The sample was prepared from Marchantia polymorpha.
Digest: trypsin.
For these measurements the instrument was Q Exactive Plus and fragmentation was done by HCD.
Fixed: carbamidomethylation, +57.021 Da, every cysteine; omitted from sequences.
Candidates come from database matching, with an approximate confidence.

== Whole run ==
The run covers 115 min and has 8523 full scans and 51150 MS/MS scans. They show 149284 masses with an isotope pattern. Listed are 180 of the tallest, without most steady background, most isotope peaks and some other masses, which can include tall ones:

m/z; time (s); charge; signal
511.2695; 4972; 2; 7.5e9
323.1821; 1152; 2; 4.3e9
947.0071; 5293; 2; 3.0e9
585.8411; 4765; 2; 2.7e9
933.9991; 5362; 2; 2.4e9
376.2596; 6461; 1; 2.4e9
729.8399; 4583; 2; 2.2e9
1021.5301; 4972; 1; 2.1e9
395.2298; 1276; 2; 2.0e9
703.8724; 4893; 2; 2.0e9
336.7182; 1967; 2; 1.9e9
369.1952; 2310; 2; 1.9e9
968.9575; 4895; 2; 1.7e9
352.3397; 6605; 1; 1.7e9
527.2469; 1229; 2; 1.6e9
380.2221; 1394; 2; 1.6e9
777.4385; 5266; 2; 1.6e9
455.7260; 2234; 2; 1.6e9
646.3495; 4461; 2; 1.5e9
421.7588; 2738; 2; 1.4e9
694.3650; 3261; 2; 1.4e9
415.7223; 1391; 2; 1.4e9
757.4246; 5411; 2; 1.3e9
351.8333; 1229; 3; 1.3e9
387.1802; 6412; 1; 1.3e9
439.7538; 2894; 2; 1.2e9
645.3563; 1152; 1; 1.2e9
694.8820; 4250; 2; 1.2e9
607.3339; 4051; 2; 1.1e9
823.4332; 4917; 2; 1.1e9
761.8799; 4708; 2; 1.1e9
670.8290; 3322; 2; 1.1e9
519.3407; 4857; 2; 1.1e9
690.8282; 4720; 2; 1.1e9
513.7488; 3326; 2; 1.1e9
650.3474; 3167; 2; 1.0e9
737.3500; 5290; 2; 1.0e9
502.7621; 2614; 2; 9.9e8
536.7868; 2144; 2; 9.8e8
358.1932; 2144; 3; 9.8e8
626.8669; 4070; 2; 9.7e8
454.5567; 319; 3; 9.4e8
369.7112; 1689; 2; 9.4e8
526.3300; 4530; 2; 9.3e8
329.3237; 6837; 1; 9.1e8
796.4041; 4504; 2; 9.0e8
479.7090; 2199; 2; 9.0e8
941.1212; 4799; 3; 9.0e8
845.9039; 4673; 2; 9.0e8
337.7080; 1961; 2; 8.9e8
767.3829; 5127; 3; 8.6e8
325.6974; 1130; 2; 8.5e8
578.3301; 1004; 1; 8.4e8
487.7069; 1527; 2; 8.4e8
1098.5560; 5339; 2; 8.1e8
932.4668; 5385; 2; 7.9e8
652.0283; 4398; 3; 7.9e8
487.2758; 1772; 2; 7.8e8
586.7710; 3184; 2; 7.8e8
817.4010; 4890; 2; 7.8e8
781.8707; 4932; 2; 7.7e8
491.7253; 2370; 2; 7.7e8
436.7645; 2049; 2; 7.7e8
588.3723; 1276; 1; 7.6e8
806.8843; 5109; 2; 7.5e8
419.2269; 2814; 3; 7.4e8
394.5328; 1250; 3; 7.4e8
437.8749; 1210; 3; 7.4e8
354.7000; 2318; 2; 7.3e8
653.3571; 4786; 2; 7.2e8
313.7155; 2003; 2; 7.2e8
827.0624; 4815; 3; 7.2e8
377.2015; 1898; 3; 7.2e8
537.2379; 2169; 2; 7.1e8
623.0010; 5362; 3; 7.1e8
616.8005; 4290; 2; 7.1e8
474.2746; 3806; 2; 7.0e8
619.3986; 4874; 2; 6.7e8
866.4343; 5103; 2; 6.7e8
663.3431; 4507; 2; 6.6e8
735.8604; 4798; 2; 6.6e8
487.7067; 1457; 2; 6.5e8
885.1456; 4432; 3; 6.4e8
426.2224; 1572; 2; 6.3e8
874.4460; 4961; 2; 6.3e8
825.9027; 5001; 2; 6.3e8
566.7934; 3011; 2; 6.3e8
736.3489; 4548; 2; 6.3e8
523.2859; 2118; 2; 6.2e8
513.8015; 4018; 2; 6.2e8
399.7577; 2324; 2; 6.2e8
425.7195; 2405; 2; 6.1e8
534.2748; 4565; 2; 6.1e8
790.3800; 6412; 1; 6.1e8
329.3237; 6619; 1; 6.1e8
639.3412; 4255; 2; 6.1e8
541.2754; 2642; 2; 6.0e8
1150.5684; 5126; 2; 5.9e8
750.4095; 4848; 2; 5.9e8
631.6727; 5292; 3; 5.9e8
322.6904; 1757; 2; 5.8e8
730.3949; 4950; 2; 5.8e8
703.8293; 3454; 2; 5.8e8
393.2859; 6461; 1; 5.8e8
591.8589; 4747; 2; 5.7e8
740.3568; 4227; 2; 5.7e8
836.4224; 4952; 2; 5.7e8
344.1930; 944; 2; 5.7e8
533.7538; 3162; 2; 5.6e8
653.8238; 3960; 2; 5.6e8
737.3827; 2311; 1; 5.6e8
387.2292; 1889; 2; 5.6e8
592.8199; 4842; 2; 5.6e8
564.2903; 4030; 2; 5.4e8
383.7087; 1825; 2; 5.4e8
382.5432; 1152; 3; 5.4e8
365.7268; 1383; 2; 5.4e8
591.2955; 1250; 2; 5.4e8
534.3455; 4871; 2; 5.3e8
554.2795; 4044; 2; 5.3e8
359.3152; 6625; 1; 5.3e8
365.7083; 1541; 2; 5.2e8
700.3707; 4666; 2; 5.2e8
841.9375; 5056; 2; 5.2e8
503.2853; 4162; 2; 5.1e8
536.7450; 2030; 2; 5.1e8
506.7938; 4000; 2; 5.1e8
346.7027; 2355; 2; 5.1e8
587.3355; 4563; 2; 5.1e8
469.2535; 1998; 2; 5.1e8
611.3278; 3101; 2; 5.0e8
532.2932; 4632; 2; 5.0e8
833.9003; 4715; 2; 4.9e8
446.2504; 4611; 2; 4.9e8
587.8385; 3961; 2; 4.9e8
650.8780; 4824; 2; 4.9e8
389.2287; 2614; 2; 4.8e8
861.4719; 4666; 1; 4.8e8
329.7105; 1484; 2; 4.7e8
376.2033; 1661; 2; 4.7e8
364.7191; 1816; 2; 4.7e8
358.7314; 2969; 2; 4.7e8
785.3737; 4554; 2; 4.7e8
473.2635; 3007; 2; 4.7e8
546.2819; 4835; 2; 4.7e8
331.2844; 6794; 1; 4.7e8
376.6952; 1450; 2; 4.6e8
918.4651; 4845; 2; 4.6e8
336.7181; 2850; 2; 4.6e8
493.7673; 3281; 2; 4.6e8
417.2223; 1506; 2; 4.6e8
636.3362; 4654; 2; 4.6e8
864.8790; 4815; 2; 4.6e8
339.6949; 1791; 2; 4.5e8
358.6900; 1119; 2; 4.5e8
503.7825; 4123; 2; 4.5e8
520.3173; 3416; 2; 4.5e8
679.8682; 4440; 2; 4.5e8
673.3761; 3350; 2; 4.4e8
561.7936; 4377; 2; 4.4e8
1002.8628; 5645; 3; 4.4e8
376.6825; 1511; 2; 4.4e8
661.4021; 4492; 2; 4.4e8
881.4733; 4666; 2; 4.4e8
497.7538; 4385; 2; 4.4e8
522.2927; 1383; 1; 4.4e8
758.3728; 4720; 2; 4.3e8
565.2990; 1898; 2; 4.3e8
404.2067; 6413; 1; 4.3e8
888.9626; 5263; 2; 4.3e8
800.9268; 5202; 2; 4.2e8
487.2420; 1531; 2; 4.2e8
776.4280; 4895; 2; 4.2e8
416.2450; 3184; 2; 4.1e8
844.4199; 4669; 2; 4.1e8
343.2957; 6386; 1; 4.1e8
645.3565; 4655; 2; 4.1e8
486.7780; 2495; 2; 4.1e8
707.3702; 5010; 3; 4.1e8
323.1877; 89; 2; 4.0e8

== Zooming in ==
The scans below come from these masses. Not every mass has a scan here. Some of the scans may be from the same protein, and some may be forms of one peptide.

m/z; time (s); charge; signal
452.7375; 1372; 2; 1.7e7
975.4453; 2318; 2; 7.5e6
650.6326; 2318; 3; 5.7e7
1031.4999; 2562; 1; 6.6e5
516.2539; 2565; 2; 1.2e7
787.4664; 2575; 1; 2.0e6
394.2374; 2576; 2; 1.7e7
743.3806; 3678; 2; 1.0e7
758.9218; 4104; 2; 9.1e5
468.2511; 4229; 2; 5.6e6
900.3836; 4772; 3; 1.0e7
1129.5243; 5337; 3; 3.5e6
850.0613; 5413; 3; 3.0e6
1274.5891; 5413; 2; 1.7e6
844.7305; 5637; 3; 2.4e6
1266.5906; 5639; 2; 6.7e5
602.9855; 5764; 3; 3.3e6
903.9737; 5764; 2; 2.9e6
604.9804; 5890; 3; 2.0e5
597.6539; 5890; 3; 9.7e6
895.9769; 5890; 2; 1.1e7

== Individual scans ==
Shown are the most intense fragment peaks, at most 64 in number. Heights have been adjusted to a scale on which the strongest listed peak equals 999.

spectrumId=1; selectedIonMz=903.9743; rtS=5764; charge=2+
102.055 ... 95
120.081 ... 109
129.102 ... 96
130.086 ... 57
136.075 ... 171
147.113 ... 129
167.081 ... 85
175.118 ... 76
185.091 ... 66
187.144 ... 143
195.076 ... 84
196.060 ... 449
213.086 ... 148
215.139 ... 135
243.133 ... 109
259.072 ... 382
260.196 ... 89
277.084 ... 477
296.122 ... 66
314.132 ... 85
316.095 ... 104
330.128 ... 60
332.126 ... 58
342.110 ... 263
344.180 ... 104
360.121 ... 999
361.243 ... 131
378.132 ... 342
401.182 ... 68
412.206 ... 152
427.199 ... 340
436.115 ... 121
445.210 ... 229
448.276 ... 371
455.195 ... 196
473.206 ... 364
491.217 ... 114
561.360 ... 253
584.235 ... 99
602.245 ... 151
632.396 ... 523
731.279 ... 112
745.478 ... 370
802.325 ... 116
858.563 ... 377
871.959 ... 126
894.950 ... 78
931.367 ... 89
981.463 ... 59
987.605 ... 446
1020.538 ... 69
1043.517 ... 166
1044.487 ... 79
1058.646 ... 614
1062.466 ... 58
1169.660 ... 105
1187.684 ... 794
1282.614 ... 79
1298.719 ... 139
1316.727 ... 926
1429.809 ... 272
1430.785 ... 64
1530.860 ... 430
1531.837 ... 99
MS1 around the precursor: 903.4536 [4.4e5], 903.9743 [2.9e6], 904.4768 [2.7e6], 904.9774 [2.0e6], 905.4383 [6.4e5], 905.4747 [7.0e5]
Leading candidate: EM[Oxidation]TLEEAELLALSTLK
Reliability: 0.99
Protein: Proteasome subunit alpha type (AXG93_473s1150, A0A176W2E7)
Fragment matches:
147.113 → y1 +K
260.196 → y2 +L
361.243 → y3 +T
448.276 → y4 +S
561.360 → y5 +L
632.396 → y6 +A
745.478 → y7 +L
858.563 → y8 +L
987.605 → y9 +E
1058.646 → y10 +A
1187.684 → y11 +E
1316.727 → y12 +E
1429.809 → y13 +L
1530.860 → y14 +T
277.084 → b2 +EM[Oxidation]
378.132 → b3 +T
491.217 → b4 +L
1062.466 → b9
129.102 → y1-H2O
130.086 → y1-NH3
1298.719 → y12-H2O
213.086 → b2-CH4SO
259.072 → b2-H2O
314.132 → b3-CH4SO
360.121 → b3-H2O
473.206 → b4-H2O
602.245 → b5-H2O
802.325 → b7-H2O
931.367 → b8-H2O
102.055 → a1
187.144 → TL-CO internal
215.139 → TL internal
243.133 → LE internal
330.128 → EEA internal
344.180 → TLE internal

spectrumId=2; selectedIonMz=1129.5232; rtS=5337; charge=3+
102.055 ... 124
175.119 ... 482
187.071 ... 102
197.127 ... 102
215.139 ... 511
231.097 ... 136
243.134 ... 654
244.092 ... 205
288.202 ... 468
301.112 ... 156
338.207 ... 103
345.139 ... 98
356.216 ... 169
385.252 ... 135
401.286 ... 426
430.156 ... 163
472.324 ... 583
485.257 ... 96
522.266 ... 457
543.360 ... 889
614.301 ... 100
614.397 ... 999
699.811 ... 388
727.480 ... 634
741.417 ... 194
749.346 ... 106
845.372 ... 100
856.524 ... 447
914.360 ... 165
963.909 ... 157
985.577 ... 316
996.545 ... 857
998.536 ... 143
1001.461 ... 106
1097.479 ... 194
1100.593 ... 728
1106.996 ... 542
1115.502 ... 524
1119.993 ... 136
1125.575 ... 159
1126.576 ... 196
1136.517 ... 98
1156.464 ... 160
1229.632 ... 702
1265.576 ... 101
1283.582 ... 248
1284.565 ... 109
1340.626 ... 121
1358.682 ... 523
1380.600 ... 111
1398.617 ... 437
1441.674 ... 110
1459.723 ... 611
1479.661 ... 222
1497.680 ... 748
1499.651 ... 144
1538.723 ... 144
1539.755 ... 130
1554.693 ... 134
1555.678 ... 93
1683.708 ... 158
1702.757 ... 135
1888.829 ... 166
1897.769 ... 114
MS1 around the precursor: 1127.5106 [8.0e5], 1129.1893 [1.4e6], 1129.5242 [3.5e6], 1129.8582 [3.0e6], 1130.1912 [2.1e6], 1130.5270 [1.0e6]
Leading candidate: EILETYDHNPADVGENETEEDEELAAAIIR selected as M+1
Reliability: 0.95
Protein: NusB/RsmB/TIM44 domain-containing protein (Mp_3g06870, A0AAF6AY55)
Fragment matches:
175.119 → y1 +R
288.202 → y2 +I
401.286 → y3 +I
472.324 → y4 +A
543.360 → y5 +A
614.397 → y6 +A
727.480 → y7 +L
856.524 → y8 +E
985.577 → y9 +E
1100.593 → y10 +D
1229.632 → y11 +E
1358.682 → y12 +E
1459.723 → y13 +T
243.134 → b2 +EI
356.216 → b3 +L
485.257 → b4 +E
1001.461 → b8
1115.502 → b9 +N
1283.582 → b11 +PA
1398.617 → b12 +D
699.811 → b12++
1497.680 → b13 +V
749.346 → b13++
1554.693 → b14 +G
963.909 → b17++ +ENE
338.207 → b3-H2O
1097.479 → b9-H2O
1265.576 → b11-H2O
1380.600 → b12-H2O
1479.661 → b13-H2O
102.055 → a1
215.139 → a2
187.071 → AD internal
231.097 → ET internal
244.092 → EN internal
301.112 → GEN internal
345.139 → NET internal
430.156 → GENE internal

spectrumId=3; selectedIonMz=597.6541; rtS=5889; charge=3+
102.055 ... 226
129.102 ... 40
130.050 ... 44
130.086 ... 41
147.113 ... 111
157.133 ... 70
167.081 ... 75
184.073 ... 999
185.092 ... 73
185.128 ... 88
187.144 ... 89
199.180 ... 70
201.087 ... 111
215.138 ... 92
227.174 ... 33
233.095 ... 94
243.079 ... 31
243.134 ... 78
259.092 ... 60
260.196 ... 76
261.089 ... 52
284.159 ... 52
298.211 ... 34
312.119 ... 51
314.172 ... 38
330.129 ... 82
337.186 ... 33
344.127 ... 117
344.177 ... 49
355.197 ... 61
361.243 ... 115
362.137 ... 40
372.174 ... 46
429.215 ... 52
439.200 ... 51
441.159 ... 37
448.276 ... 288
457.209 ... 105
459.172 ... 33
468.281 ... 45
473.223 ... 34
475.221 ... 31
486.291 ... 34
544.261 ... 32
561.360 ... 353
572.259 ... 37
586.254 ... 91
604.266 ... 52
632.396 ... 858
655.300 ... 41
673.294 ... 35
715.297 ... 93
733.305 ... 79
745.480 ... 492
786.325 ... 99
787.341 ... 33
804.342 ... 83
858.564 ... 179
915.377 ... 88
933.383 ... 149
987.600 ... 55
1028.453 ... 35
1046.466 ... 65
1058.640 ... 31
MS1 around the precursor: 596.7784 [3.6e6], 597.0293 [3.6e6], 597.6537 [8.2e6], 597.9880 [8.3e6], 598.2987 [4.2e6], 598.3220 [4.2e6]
Relative to scan 1, this peptide measures about 15.99 Da lighter. The peaks in common include that scan's y3, y4, y5, y6, y7, y8, y9 and y10. Moved by the same mass: that scan's b2 to 261.089, b3 to 362.137, b4 to 475.221, b9 to 1046.466.
Leading candidate: EMTLEEAELLALSTLK
Reliability: 0.99
Protein: Proteasome subunit alpha type (AXG93_473s1150, A0A176W2E7)
Fragment matches:
147.113 → y1 +K
260.196 → y2 +L
361.243 → y3 +T
448.276 → y4 +S
561.360 → y5 +L
632.396 → y6 +A
745.480 → y7 +L
858.564 → y8 +L
987.600 → y9 +E
1058.640 → y10 +A
261.089 → b2 +EM
362.137 → b3 +T
475.221 → b4 +L
604.266 → b5 +E
733.305 → b6 +E
804.342 → b7 +A
933.383 → b8 +E
1046.466 → b9 +L
129.102 → y1-H2O
130.086 → y1-NH3
243.079 → b2-H2O
344.127 → b3-H2O
457.209 → b4-H2O
586.254 → b5-H2O
715.297 → b6-H2O
786.325 → b7-H2O
915.377 → b8-H2O
1028.453 → b9-H2O
102.055 → a1
233.095 → a2
157.133 → LA-CO internal
185.128 → LA internal
187.144 → TL-CO internal
199.180 → LL-CO internal
201.087 → EA internal
215.138 → TL internal
227.174 → LL internal
243.134 → LE internal
259.092 → EE internal
298.211 → LLA internal
312.119 → EEA-H2O internal
314.172 → AEL internal
330.129 → EEA internal
372.174 → LEE internal
459.172 → EEAE internal
473.223 → TLEE internal

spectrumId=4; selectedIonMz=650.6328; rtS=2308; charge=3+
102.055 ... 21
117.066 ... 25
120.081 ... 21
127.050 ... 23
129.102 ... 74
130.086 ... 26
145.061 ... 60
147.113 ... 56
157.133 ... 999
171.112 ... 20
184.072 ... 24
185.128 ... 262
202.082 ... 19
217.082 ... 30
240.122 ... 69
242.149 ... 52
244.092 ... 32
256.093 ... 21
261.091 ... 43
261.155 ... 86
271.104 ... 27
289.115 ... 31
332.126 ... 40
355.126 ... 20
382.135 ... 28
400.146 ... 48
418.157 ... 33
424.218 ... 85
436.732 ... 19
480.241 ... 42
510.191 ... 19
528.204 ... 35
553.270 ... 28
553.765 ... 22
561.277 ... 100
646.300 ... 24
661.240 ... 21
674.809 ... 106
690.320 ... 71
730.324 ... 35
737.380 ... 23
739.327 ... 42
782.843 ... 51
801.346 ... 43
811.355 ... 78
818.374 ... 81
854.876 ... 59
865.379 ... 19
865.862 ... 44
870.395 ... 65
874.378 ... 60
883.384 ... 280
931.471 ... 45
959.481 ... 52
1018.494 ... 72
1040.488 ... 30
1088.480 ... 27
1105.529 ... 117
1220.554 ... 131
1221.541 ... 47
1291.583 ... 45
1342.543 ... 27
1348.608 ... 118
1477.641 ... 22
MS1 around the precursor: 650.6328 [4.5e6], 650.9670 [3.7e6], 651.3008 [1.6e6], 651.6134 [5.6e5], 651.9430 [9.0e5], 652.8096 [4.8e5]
Leading candidate: AIGSGSEGADSSLQEHYNK
Reliability: 0.99
Protein: Proteasome subunit alpha type (AXG93_473s1150, A0A176W2E7)
Fragment matches:
147.113 → y1 +K
261.155 → y2 +N
424.218 → y3 +Y
561.277 → y4 +H
690.320 → y5 +E
818.374 → y6 +Q
931.471 → y7 +L
1018.494 → y8 +S
1105.529 → y9 +S
553.270 → y9++
1220.554 → y10 +D
1291.583 → y11 +A
646.300 → y11++
1348.608 → y12 +G
674.809 → y12++
1477.641 → y13 +E
739.327 → y13++
782.843 → y14++ +S
811.355 → y15++ +G
854.876 → y16++ +S
883.384 → y17++ +G
185.128 → b2 +AI
242.149 → b3 +G
730.324 → b9
129.102 → y1-H2O
130.086 → y1-NH3
801.346 → y6-NH3
874.378 → y17-H2O++
157.133 → a2
117.066 → GS-CO internal
127.050 → GS-H2O internal
145.061 → GS internal
171.112 → IG internal
184.072 → GSG-H2O internal
202.082 → GSG internal
217.082 → SE internal
244.092 → GAD internal
289.115 → GSGS internal
102.055 → immonium E

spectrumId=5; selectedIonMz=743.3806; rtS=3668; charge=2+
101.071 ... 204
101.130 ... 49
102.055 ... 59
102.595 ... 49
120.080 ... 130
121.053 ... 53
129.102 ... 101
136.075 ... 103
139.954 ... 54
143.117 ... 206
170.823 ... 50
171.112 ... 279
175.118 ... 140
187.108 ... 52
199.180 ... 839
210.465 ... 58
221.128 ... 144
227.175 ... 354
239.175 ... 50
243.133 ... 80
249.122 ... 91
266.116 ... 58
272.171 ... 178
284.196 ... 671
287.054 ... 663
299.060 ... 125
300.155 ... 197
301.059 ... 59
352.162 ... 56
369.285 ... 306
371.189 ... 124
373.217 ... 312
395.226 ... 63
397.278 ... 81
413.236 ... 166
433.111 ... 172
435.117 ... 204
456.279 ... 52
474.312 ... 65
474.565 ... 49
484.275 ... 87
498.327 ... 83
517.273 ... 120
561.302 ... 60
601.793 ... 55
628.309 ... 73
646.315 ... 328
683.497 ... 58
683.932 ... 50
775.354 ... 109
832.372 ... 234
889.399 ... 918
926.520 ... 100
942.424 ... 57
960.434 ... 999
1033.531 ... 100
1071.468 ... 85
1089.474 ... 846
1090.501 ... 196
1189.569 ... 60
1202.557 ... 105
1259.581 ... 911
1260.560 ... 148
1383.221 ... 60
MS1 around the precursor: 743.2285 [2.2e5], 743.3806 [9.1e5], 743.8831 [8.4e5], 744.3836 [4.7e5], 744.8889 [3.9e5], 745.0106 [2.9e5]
Leading candidate: LIGLEAGGEGTDTPR
Reliability: 0.99
Protein: Tryptophan synthase (Mp_4g12300, A0AAF6B945)
Fragment matches:
175.118 → y1 +R
272.171 → y2 +P
373.217 → y3 +T
646.315 → y6 +GTD
775.354 → y7 +E
832.372 → y8 +G
889.399 → y9 +G
960.434 → y10 +A
1089.474 → y11 +E
1202.557 → y12 +L
1259.581 → y13 +G
227.175 → b2 +LI
284.196 → b3 +G
397.278 → b4 +L
628.309 → y6-H2O
942.424 → y10-H2O
1071.468 → y11-H2O
199.180 → a2
369.285 → a4
143.117 → IG-CO internal
171.112 → IG internal
243.133 → LE internal
300.155 → GLE internal
371.189 → GLEA internal
413.236 → IGLE internal
102.055 → immonium E

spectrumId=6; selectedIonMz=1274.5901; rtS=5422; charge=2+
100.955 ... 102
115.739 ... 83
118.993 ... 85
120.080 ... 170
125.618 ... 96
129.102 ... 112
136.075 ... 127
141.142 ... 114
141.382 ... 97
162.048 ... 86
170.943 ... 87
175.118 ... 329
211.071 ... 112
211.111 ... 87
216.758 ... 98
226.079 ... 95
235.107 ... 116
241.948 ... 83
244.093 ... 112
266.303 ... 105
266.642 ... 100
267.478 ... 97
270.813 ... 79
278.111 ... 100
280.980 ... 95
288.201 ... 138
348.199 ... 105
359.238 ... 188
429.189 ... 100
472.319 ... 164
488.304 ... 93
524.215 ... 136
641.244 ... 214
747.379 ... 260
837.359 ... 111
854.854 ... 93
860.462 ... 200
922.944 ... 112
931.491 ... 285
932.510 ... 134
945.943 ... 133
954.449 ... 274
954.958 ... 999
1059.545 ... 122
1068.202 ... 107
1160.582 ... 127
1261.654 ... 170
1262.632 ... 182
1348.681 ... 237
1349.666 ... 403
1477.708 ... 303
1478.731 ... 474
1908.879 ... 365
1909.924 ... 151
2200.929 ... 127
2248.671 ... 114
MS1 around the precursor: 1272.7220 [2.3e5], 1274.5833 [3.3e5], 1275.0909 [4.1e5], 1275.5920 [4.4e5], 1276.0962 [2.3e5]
Leading candidate: FSYNEPM[Oxidation]SVESTTQALCDLALR
Reliability: 0.99
Protein: Proteasome subunit alpha type (AXG93_473s1150, A0A176W2E7)
Fragment matches:
175.118 → y1 +R
288.201 → y2 +L
359.238 → y3 +A
472.319 → y4 +L
747.379 → y6 +CD
860.462 → y7 +L
931.491 → y8 +A
1059.545 → y9 +Q
1160.582 → y10 +T
1261.654 → y11 +T
1348.681 → y12 +S
1477.708 → y13 +E
954.449 → y17++
235.107 → b2 +FS
641.244 → b5 +YNE
945.943 → y17-NH3++
120.080 → immonium F
136.075 → immonium Y

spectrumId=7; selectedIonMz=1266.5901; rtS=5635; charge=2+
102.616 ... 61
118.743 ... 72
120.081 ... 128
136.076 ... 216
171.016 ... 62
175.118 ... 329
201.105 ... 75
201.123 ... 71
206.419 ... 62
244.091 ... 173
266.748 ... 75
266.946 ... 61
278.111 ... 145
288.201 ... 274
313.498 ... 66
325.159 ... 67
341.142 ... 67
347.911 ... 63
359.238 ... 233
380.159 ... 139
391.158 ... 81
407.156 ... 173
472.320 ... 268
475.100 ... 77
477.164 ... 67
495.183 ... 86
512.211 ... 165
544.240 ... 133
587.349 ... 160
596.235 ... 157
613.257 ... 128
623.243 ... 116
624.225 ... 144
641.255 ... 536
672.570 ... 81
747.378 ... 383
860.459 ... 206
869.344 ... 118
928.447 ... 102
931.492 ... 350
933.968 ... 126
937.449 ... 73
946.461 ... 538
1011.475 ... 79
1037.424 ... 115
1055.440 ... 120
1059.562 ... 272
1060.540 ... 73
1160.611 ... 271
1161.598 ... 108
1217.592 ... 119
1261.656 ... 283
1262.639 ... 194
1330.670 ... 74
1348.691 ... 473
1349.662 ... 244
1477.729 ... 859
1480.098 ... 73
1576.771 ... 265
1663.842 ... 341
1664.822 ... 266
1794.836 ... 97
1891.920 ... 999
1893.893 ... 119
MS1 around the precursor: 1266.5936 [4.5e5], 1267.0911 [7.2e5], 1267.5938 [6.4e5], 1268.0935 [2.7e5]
Relative to scan 6, this peptide measures about 16.00 Da lighter. Shared peaks include scan 6's y4, y6, y7, y8, y9, y11, y12 and y13. Shifted by that mass, divided by the ion's charge: scan 6's y17++ to 946.461.
Leading candidate: FSYNEPMSVESTTQALCDLALR
Reliability: 0.99
Protein: Proteasome subunit alpha type (AXG93_473s1150, A0A176W2E7)
Fragment matches:
175.118 → y1 +R
288.201 → y2 +L
359.238 → y3 +A
472.320 → y4 +L
587.349 → y5 +D
747.378 → y6 +C
860.459 → y7 +L
931.492 → y8 +A
1059.562 → y9 +Q
1160.611 → y10 +T
1261.656 → y11 +T
1348.691 → y12 +S
1477.729 → y13 +E
1576.771 → y14 +V
1663.842 → y15 +S
1794.836 → y16 +M
1891.920 → y17 +P
946.461 → y17++
512.211 → b4
641.255 → b5 +E
869.344 → b7 +PM
1055.440 → b9 +SV
1330.670 → y12-H2O
937.449 → y17-H2O++
380.159 → b3-H2O
495.183 → b4-NH3
623.243 → b5-H2O
624.225 → b5-NH3
1037.424 → b9-H2O
613.257 → a5
244.091 → NE internal
278.111 → YN internal
341.142 → NEP internal
407.156 → YNE internal
544.240 → PMSVE internal
120.081 → immonium F
136.076 → immonium Y

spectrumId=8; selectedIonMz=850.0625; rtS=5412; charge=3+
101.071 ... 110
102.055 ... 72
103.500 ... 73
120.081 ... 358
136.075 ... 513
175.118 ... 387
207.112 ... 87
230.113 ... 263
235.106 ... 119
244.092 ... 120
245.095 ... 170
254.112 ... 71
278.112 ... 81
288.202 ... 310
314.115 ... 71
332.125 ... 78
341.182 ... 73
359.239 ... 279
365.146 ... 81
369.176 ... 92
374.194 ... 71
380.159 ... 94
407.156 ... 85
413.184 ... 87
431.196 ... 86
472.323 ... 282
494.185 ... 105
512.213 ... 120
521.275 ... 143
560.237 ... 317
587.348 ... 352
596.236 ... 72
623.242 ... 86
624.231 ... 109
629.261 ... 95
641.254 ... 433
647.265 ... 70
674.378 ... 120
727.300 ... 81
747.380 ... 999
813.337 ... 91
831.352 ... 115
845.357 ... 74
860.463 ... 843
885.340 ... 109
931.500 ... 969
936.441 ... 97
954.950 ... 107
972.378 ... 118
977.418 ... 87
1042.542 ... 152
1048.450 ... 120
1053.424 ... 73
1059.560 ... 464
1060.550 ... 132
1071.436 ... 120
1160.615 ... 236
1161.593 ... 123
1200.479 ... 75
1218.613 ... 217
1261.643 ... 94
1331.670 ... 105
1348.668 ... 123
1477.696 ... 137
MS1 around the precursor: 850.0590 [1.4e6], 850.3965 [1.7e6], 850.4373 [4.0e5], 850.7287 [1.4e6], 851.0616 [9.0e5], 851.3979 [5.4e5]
The same neutral mass as scan 6, at another charge and at about the same time. Shared peaks include scan 6's y2, y3, y4, y6, y7, y8, y9 and y11.
Leading candidate: FSYNEPM[Oxidation]SVESTTQALCDLALR
Reliability: 0.99
Protein: Proteasome subunit alpha type (AXG93_473s1150, A0A176W2E7)
Fragment matches:
175.118 → y1 +R
288.202 → y2 +L
359.239 → y3 +A
472.323 → y4 +L
587.348 → y5 +D
747.380 → y6 +C
374.194 → y6++
860.463 → y7 +L
931.500 → y8 +A
1059.560 → y9 +Q
1160.615 → y10 +T
1261.643 → y11 +T
235.106 → b2 +FS
512.213 → b4 +YN
641.254 → b5 +E
885.340 → b7 +PM[Oxidation]
972.378 → b8 +S
1071.436 → b9 +V
1200.479 → b10 +E
1042.542 → y9-NH3
521.275 → y9-H2O++
1331.670 → y12-NH3
380.159 → b3-H2O
623.242 → b5-H2O
624.231 → b5-NH3
1053.424 → b9-H2O
207.112 → a2
230.113 → TQ internal
244.092 → NE internal
245.095 → PM[Oxidation] internal
278.112 → YN internal
314.115 → PM[Oxidation]S-H2O internal
332.125 → PM[Oxidation]S internal
365.146 → SYN internal
407.156 → YNE internal
431.196 → PM[Oxidation]SV internal
494.185 → SYNE internal
560.237 → PM[Oxidation]SVE internal
647.265 → PM[Oxidation]SVES internal
101.071 → immonium Q
102.055 → immonium E
120.081 → immonium F
136.075 → immonium Y

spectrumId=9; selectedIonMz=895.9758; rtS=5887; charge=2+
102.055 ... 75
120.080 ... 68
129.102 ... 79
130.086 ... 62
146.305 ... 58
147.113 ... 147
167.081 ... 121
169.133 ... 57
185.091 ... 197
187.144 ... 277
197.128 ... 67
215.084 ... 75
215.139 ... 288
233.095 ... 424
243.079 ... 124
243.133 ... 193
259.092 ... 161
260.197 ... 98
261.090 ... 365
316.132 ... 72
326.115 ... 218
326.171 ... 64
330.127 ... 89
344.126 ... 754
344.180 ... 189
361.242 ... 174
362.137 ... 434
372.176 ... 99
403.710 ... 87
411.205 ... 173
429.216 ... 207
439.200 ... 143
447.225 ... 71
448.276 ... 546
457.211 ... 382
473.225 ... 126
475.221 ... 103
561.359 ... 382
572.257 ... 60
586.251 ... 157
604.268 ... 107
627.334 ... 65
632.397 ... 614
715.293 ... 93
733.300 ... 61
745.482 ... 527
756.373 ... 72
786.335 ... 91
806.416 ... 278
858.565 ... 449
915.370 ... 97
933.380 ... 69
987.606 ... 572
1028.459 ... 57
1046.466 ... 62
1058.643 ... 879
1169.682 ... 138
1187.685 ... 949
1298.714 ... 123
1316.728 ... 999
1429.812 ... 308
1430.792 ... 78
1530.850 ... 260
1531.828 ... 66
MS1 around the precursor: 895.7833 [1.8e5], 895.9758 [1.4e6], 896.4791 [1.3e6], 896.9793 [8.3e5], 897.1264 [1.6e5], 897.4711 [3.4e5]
The same neutral mass as scan 3, in a different charge state and at about the same time. Shared peaks include that scan's y3, y4, y5, y6, y7, y8, y9 and y10.
Leading candidate: EMTLEEAELLALSTLK
Reliability: 0.99
Protein: Proteasome subunit alpha type (AXG93_473s1150, A0A176W2E7)
Fragment matches:
147.113 → y1 +K
260.197 → y2 +L
361.242 → y3 +T
448.276 → y4 +S
561.359 → y5 +L
632.397 → y6 +A
745.482 → y7 +L
858.565 → y8 +L
987.606 → y9 +E
1058.643 → y10 +A
1187.685 → y11 +E
1316.728 → y12 +E
1429.812 → y13 +L
1530.850 → y14 +T
261.090 → b2 +EM
362.137 → b3 +T
475.221 → b4 +L
604.268 → b5 +E
733.300 → b6 +E
933.380 → b8 +AE
1046.466 → b9 +L
129.102 → y1-H2O
130.086 → y1-NH3
1169.682 → y11-H2O
1298.714 → y12-H2O
243.079 → b2-H2O
344.126 → b3-H2O
457.211 → b4-H2O
586.251 → b5-H2O
715.293 → b6-H2O
786.335 → b7-H2O
915.370 → b8-H2O
1028.459 → b9-H2O
102.055 → a1
233.095 → a2
447.225 → a4
187.144 → TL-CO internal
197.128 → TL-H2O internal
215.139 → TL internal
243.133 → LE internal
259.092 → EE internal
326.171 → TLE-H2O internal
330.127 → EEA internal
344.180 → TLE internal
372.176 → LEE internal
473.225 → TLEE internal

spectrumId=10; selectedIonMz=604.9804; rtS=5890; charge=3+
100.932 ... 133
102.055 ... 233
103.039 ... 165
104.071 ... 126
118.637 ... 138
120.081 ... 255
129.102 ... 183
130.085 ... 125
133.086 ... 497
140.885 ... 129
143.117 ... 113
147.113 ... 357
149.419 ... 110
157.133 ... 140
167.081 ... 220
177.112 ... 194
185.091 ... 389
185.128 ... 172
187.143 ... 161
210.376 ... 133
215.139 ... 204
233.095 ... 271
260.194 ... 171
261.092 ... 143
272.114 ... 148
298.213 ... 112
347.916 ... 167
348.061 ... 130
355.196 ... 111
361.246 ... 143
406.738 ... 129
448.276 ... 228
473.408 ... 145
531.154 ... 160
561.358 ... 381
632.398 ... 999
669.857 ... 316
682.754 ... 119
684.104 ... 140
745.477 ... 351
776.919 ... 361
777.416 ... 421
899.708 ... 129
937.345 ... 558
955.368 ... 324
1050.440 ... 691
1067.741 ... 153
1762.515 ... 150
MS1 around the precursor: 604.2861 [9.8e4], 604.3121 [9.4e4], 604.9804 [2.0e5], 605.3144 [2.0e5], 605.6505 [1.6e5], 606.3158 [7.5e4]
Relative to scan 3, the neutral mass is about 21.98 Da heavier. Shared peaks include that scan's b2, y1, y2, y3, y4, y5, y6 and y7. Shifted by that mass: that scan's b8 to 955.368.
Leading candidate: EMTLEEAELLALSTLK plus a sodium ion in place of a proton (+21.982 Da), site not determined
Reliability: 0.90
Protein: Proteasome subunit alpha type (AXG93_473s1150, A0A176W2E7)
Fragment matches:
147.113 → y1 +K
260.194 → y2 +L
361.246 → y3 +T
448.276 → y4 +S
561.358 → y5 +L
632.398 → y6 +A
745.477 → y7 +L
669.857 → y12++
776.919 → y14++ +TL
261.092 → b2 +EM
955.368 → b8
129.102 → y1-H2O
130.085 → y1-NH3
937.345 → b8-H2O
1050.440 → b9-H2O
102.055 → a1
233.095 → a2
157.133 → LA-CO internal
185.128 → LA internal
187.143 → TL-CO internal
215.139 → TL internal
298.213 → LLA internal
777.416 → y14++ isotope

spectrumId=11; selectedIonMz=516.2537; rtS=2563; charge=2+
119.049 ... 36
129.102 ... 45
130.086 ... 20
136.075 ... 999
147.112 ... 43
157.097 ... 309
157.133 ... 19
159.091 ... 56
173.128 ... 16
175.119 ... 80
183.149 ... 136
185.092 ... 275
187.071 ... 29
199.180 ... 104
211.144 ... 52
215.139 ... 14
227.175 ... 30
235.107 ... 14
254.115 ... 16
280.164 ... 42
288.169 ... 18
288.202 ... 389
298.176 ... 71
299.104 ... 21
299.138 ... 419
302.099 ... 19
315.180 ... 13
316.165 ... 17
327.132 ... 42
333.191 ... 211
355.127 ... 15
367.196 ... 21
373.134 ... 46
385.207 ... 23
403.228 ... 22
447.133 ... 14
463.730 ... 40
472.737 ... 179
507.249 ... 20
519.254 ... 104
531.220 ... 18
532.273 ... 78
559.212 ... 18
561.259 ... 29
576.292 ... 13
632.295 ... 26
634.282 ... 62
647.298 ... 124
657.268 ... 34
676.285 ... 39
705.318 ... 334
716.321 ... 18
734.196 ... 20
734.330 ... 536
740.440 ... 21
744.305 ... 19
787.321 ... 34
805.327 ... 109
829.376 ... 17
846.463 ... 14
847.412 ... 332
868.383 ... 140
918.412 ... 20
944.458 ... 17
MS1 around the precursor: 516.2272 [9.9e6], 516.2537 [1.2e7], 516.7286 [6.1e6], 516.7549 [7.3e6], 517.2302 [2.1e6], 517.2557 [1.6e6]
Leading candidate: SPLSDEDLR
Reliability: 0.99
Protein: Glucose-6-phosphate 1-dehydrogenase (Mp_7g18890, A0AAF6C188)
Fragment matches:
175.119 → y1 +R
288.202 → y2 +L
403.228 → y3 +D
532.273 → y4 +E
647.298 → y5 +D
734.330 → y6 +S
847.412 → y7 +L
944.458 → y8 +P
472.737 → y8++
185.092 → b2 +SP
298.176 → b3 +L
385.207 → b4 +S
744.305 → b7 +DED
716.321 → y6-H2O
463.730 → y8-H2O++
280.164 → b3-H2O
367.196 → b4-H2O
157.097 → a2
507.249 → precursor-H2O++
183.149 → PL-CO internal
211.144 → PL internal
447.133 → SDED internal
657.268 → PLSDED internal
Likely interfering peptide: YYADGEWK (2+), giving y1 147.112, b2 327.132, y2 333.191, y4 519.254, y5 634.282, y6 705.318, y7 868.383

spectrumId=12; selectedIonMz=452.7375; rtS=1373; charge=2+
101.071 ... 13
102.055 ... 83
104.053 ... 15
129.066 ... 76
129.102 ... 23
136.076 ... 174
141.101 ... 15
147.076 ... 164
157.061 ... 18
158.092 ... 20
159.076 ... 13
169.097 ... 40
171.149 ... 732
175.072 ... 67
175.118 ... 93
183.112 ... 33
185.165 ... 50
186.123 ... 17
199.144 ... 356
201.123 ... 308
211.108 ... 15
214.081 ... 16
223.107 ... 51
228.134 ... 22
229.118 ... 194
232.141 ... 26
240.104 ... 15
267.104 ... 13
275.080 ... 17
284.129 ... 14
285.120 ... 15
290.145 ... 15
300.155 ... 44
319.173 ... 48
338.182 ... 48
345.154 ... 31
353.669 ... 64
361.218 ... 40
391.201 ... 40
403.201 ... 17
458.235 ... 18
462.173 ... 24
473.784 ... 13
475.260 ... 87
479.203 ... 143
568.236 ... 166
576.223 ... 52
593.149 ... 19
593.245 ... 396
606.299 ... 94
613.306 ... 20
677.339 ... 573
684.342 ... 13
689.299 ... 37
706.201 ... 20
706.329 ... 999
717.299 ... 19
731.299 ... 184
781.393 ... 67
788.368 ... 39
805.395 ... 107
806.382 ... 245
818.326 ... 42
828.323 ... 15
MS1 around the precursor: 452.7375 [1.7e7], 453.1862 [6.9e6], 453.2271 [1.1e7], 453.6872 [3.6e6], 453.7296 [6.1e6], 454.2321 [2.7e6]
Leading candidate: VVINCSGR
Reliability: 0.50
Could also be: VVLNCSGR 0.50
The sequence fits with Ile and with Leu.
Protein: Tryptophan synthase (Mp_4g12300, A0AAF6B945)
Fragment matches for the first candidate:
175.118 → y1 +R
232.141 → y2 +G
319.173 → y3 +S
479.203 → y4 +C
240.104 → y4++
593.245 → y5 +N
706.329 → y6 +I
353.669 → y6++
805.395 → y7 +V
403.201 → y7++
199.144 → b2 +VV
158.092 → y1-NH3
462.173 → y4-NH3
576.223 → y5-NH3
689.299 → y6-NH3
345.154 → y6-NH3++
788.368 → y7-NH3
171.149 → a2
228.134 → IN internal
275.080 → NC internal
Likely interfering peptide: VEAMNSVR (2+), giving b2 229.118, b3 300.155, y3 361.218, y4 475.260, y5 606.299, y6 677.339, y7 806.382

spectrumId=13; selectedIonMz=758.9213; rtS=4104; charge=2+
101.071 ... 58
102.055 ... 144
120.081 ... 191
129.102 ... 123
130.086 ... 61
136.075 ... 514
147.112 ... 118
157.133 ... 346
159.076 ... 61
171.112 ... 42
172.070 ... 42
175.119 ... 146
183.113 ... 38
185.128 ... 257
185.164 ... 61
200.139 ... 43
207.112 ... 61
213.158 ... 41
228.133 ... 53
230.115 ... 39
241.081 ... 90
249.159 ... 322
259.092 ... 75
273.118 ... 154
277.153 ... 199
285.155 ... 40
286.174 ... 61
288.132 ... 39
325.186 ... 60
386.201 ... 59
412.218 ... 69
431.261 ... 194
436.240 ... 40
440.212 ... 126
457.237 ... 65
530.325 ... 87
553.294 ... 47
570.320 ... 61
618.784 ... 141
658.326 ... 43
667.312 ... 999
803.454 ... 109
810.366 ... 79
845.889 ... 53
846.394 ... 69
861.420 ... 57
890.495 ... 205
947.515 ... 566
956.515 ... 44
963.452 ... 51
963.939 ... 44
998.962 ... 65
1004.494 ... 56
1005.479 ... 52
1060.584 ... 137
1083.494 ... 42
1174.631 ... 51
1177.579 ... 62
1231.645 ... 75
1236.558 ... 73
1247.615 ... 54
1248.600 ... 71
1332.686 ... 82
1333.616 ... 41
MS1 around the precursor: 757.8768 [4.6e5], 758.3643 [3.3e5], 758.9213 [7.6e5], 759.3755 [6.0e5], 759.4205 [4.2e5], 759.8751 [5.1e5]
Leading candidate: AITGNLGSSSVVGNIK
Reliability: 0.99
Protein: Glucose-6-phosphate 1-dehydrogenase (Mp_7g18890, A0AAF6C188)
Fragment matches:
147.112 → y1 +K
431.261 → y4 +GNI
530.325 → y5 +V
803.454 → y8 +SSV
890.495 → y9 +S
947.515 → y10 +G
1060.584 → y11 +L
1174.631 → y12 +N
1231.645 → y13 +G
1332.686 → y14 +T
185.128 → b2 +AI
286.174 → b3 +T
457.237 → b5 +GN
570.320 → b6 +L
129.102 → y1-H2O
130.086 → y1-NH3
325.186 → b4-H2O
440.212 → b5-NH3
553.294 → b6-NH3
157.133 → a2
273.118 → TGN internal
285.155 → GNL internal
386.201 → ITGN internal

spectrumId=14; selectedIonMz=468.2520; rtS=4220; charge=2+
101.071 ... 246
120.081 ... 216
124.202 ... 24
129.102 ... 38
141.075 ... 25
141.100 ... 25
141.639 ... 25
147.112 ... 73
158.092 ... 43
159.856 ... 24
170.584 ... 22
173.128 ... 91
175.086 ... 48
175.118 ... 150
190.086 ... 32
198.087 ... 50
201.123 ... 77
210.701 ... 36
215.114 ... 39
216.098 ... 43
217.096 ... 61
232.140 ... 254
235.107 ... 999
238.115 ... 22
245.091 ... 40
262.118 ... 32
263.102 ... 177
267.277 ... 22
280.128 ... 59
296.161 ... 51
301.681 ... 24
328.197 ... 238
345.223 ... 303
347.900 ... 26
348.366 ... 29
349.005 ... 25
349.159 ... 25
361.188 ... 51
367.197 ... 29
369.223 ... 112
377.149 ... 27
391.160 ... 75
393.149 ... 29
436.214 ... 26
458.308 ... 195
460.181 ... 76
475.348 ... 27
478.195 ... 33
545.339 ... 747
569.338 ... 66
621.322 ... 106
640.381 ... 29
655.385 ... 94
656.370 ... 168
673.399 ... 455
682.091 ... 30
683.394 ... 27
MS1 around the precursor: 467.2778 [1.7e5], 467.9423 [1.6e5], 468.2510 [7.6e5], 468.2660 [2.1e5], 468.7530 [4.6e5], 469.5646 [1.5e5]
Leading candidate: DFQSIIGR
Reliability: 0.99
Protein: Tryptophan synthase (Mp_4g12300, A0AAF6B945)
Fragment matches:
175.118 → y1 +R
232.140 → y2 +G
345.223 → y3 +I
458.308 → y4 +I
545.339 → y5 +S
673.399 → y6 +Q
263.102 → b2 +DF
391.160 → b3 +Q
478.195 → b4 +S
158.092 → y1-NH3
215.114 → y2-NH3
328.197 → y3-NH3
655.385 → y6-H2O
656.370 → y6-NH3
245.091 → b2-H2O
460.181 → b4-H2O
235.107 → a2
173.128 → SI-CO internal
198.087 → QS-H2O internal
201.123 → SI internal
216.098 → QS internal
101.071 → immonium Q
120.081 → immonium F

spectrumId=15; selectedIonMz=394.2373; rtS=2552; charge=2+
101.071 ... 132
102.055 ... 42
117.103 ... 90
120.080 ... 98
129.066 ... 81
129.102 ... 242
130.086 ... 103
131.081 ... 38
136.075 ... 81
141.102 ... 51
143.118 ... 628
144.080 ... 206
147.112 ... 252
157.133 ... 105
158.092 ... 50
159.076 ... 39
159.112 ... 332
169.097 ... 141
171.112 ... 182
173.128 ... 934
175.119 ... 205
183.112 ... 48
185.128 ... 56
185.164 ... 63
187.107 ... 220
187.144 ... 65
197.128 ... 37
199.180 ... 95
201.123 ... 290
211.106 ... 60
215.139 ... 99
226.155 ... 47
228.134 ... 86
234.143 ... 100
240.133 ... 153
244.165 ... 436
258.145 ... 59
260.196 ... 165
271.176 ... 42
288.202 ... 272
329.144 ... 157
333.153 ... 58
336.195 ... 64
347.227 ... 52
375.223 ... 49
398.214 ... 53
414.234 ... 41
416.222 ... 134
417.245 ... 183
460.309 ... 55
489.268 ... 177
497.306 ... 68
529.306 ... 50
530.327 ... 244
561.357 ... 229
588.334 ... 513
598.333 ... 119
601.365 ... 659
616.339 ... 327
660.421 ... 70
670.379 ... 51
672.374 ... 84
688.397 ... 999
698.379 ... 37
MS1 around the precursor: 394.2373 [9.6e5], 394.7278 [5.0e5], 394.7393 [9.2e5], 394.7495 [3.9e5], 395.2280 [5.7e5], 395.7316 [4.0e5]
Leading candidate: VSALEIR
Reliability: 0.99
Protein: Tryptophan synthase (Mp_4g12300, A0AAF6B945)
Fragment matches:
175.119 → y1 +R
288.202 → y2 +I
417.245 → y3 +E
530.327 → y4 +L
601.365 → y5 +A
688.397 → y6 +S
187.107 → b2 +VS
258.145 → b3 +A
158.092 → y1-NH3
271.176 → y2-NH3
169.097 → b2-H2O
240.133 → b3-H2O
159.112 → a2
102.055 → immonium E

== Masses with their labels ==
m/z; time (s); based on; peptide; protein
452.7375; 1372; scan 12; VVINCSGR (I or L uncertain); Tryptophan synthase (A0AAF6B945)
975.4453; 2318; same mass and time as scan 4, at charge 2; AIGSGSEGADSSLQEHYNK; Proteasome subunit alpha type (A0A176W2E7)
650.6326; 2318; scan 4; AIGSGSEGADSSLQEHYNK; Proteasome subunit alpha type (A0A176W2E7)
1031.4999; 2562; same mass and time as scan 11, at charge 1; SPLSDEDLR; Glucose-6-phosphate 1-dehydrogenase (A0AAF6C188)
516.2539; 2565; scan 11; SPLSDEDLR; Glucose-6-phosphate 1-dehydrogenase (A0AAF6C188)
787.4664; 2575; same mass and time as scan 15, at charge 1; VSALEIR; Tryptophan synthase (A0AAF6B945)
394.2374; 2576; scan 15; VSALEIR; Tryptophan synthase (A0AAF6B945)
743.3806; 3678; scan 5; LIGLEAGGEGTDTPR; Tryptophan synthase (A0AAF6B945)
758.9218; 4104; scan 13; AITGNLGSSSVVGNIK; Glucose-6-phosphate 1-dehydrogenase (A0AAF6C188)
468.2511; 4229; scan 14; DFQSIIGR; Tryptophan synthase (A0AAF6B945)
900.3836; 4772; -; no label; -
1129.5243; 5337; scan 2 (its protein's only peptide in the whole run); EILETYDHNPADVGENETEEDEELAAAIIR selected as M+1; NusB/RsmB/TIM44 domain-containing protein (A0AAF6AY55) (rests on one peptide)
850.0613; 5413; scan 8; FSYNEPM[Oxidation]SVESTTQALCDLALR; Proteasome subunit alpha type (A0A176W2E7)
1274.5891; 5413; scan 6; FSYNEPM[Oxidation]SVESTTQALCDLALR; Proteasome subunit alpha type (A0A176W2E7)
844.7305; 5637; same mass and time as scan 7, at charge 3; FSYNEPMSVESTTQALCDLALR; Proteasome subunit alpha type (A0A176W2E7)
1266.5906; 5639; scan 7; FSYNEPMSVESTTQALCDLALR; Proteasome subunit alpha type (A0A176W2E7)
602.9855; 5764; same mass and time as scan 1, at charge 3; EM[Oxidation]TLEEAELLALSTLK; Proteasome subunit alpha type (A0A176W2E7)
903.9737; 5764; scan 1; EM[Oxidation]TLEEAELLALSTLK; Proteasome subunit alpha type (A0A176W2E7)
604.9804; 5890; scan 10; EMTLEEAELLALSTLK with a sodium ion in place of a proton (+21.982 Da); the site is not settled; Proteasome subunit alpha type (A0A176W2E7)
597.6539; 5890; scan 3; EMTLEEAELLALSTLK; Proteasome subunit alpha type (A0A176W2E7)
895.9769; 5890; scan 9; EMTLEEAELLALSTLK; Proteasome subunit alpha type (A0A176W2E7)

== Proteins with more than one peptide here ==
- Scans 1, 3, 4, 6, 7, 8, 9 and 10: 3 peptides of Proteasome subunit alpha type (AXG93_473s1150, A0A176W2E7). These scans cover residues 101-122 and 167-201 of its 249 residues.
- Scans 5, 12, 14 and 15: 4 peptides of Tryptophan synthase (Mp_4g12300, A0AAF6B945). These scans cover residues 69-75, 295-302, 344-358 and 461-468 of its 482 residues.
- Scans 11 and 13: 2 peptides of Glucose-6-phosphate 1-dehydrogenase (Mp_7g18890, A0AAF6C188). These scans cover residues 117-132 and 211-219 of its 656 residues.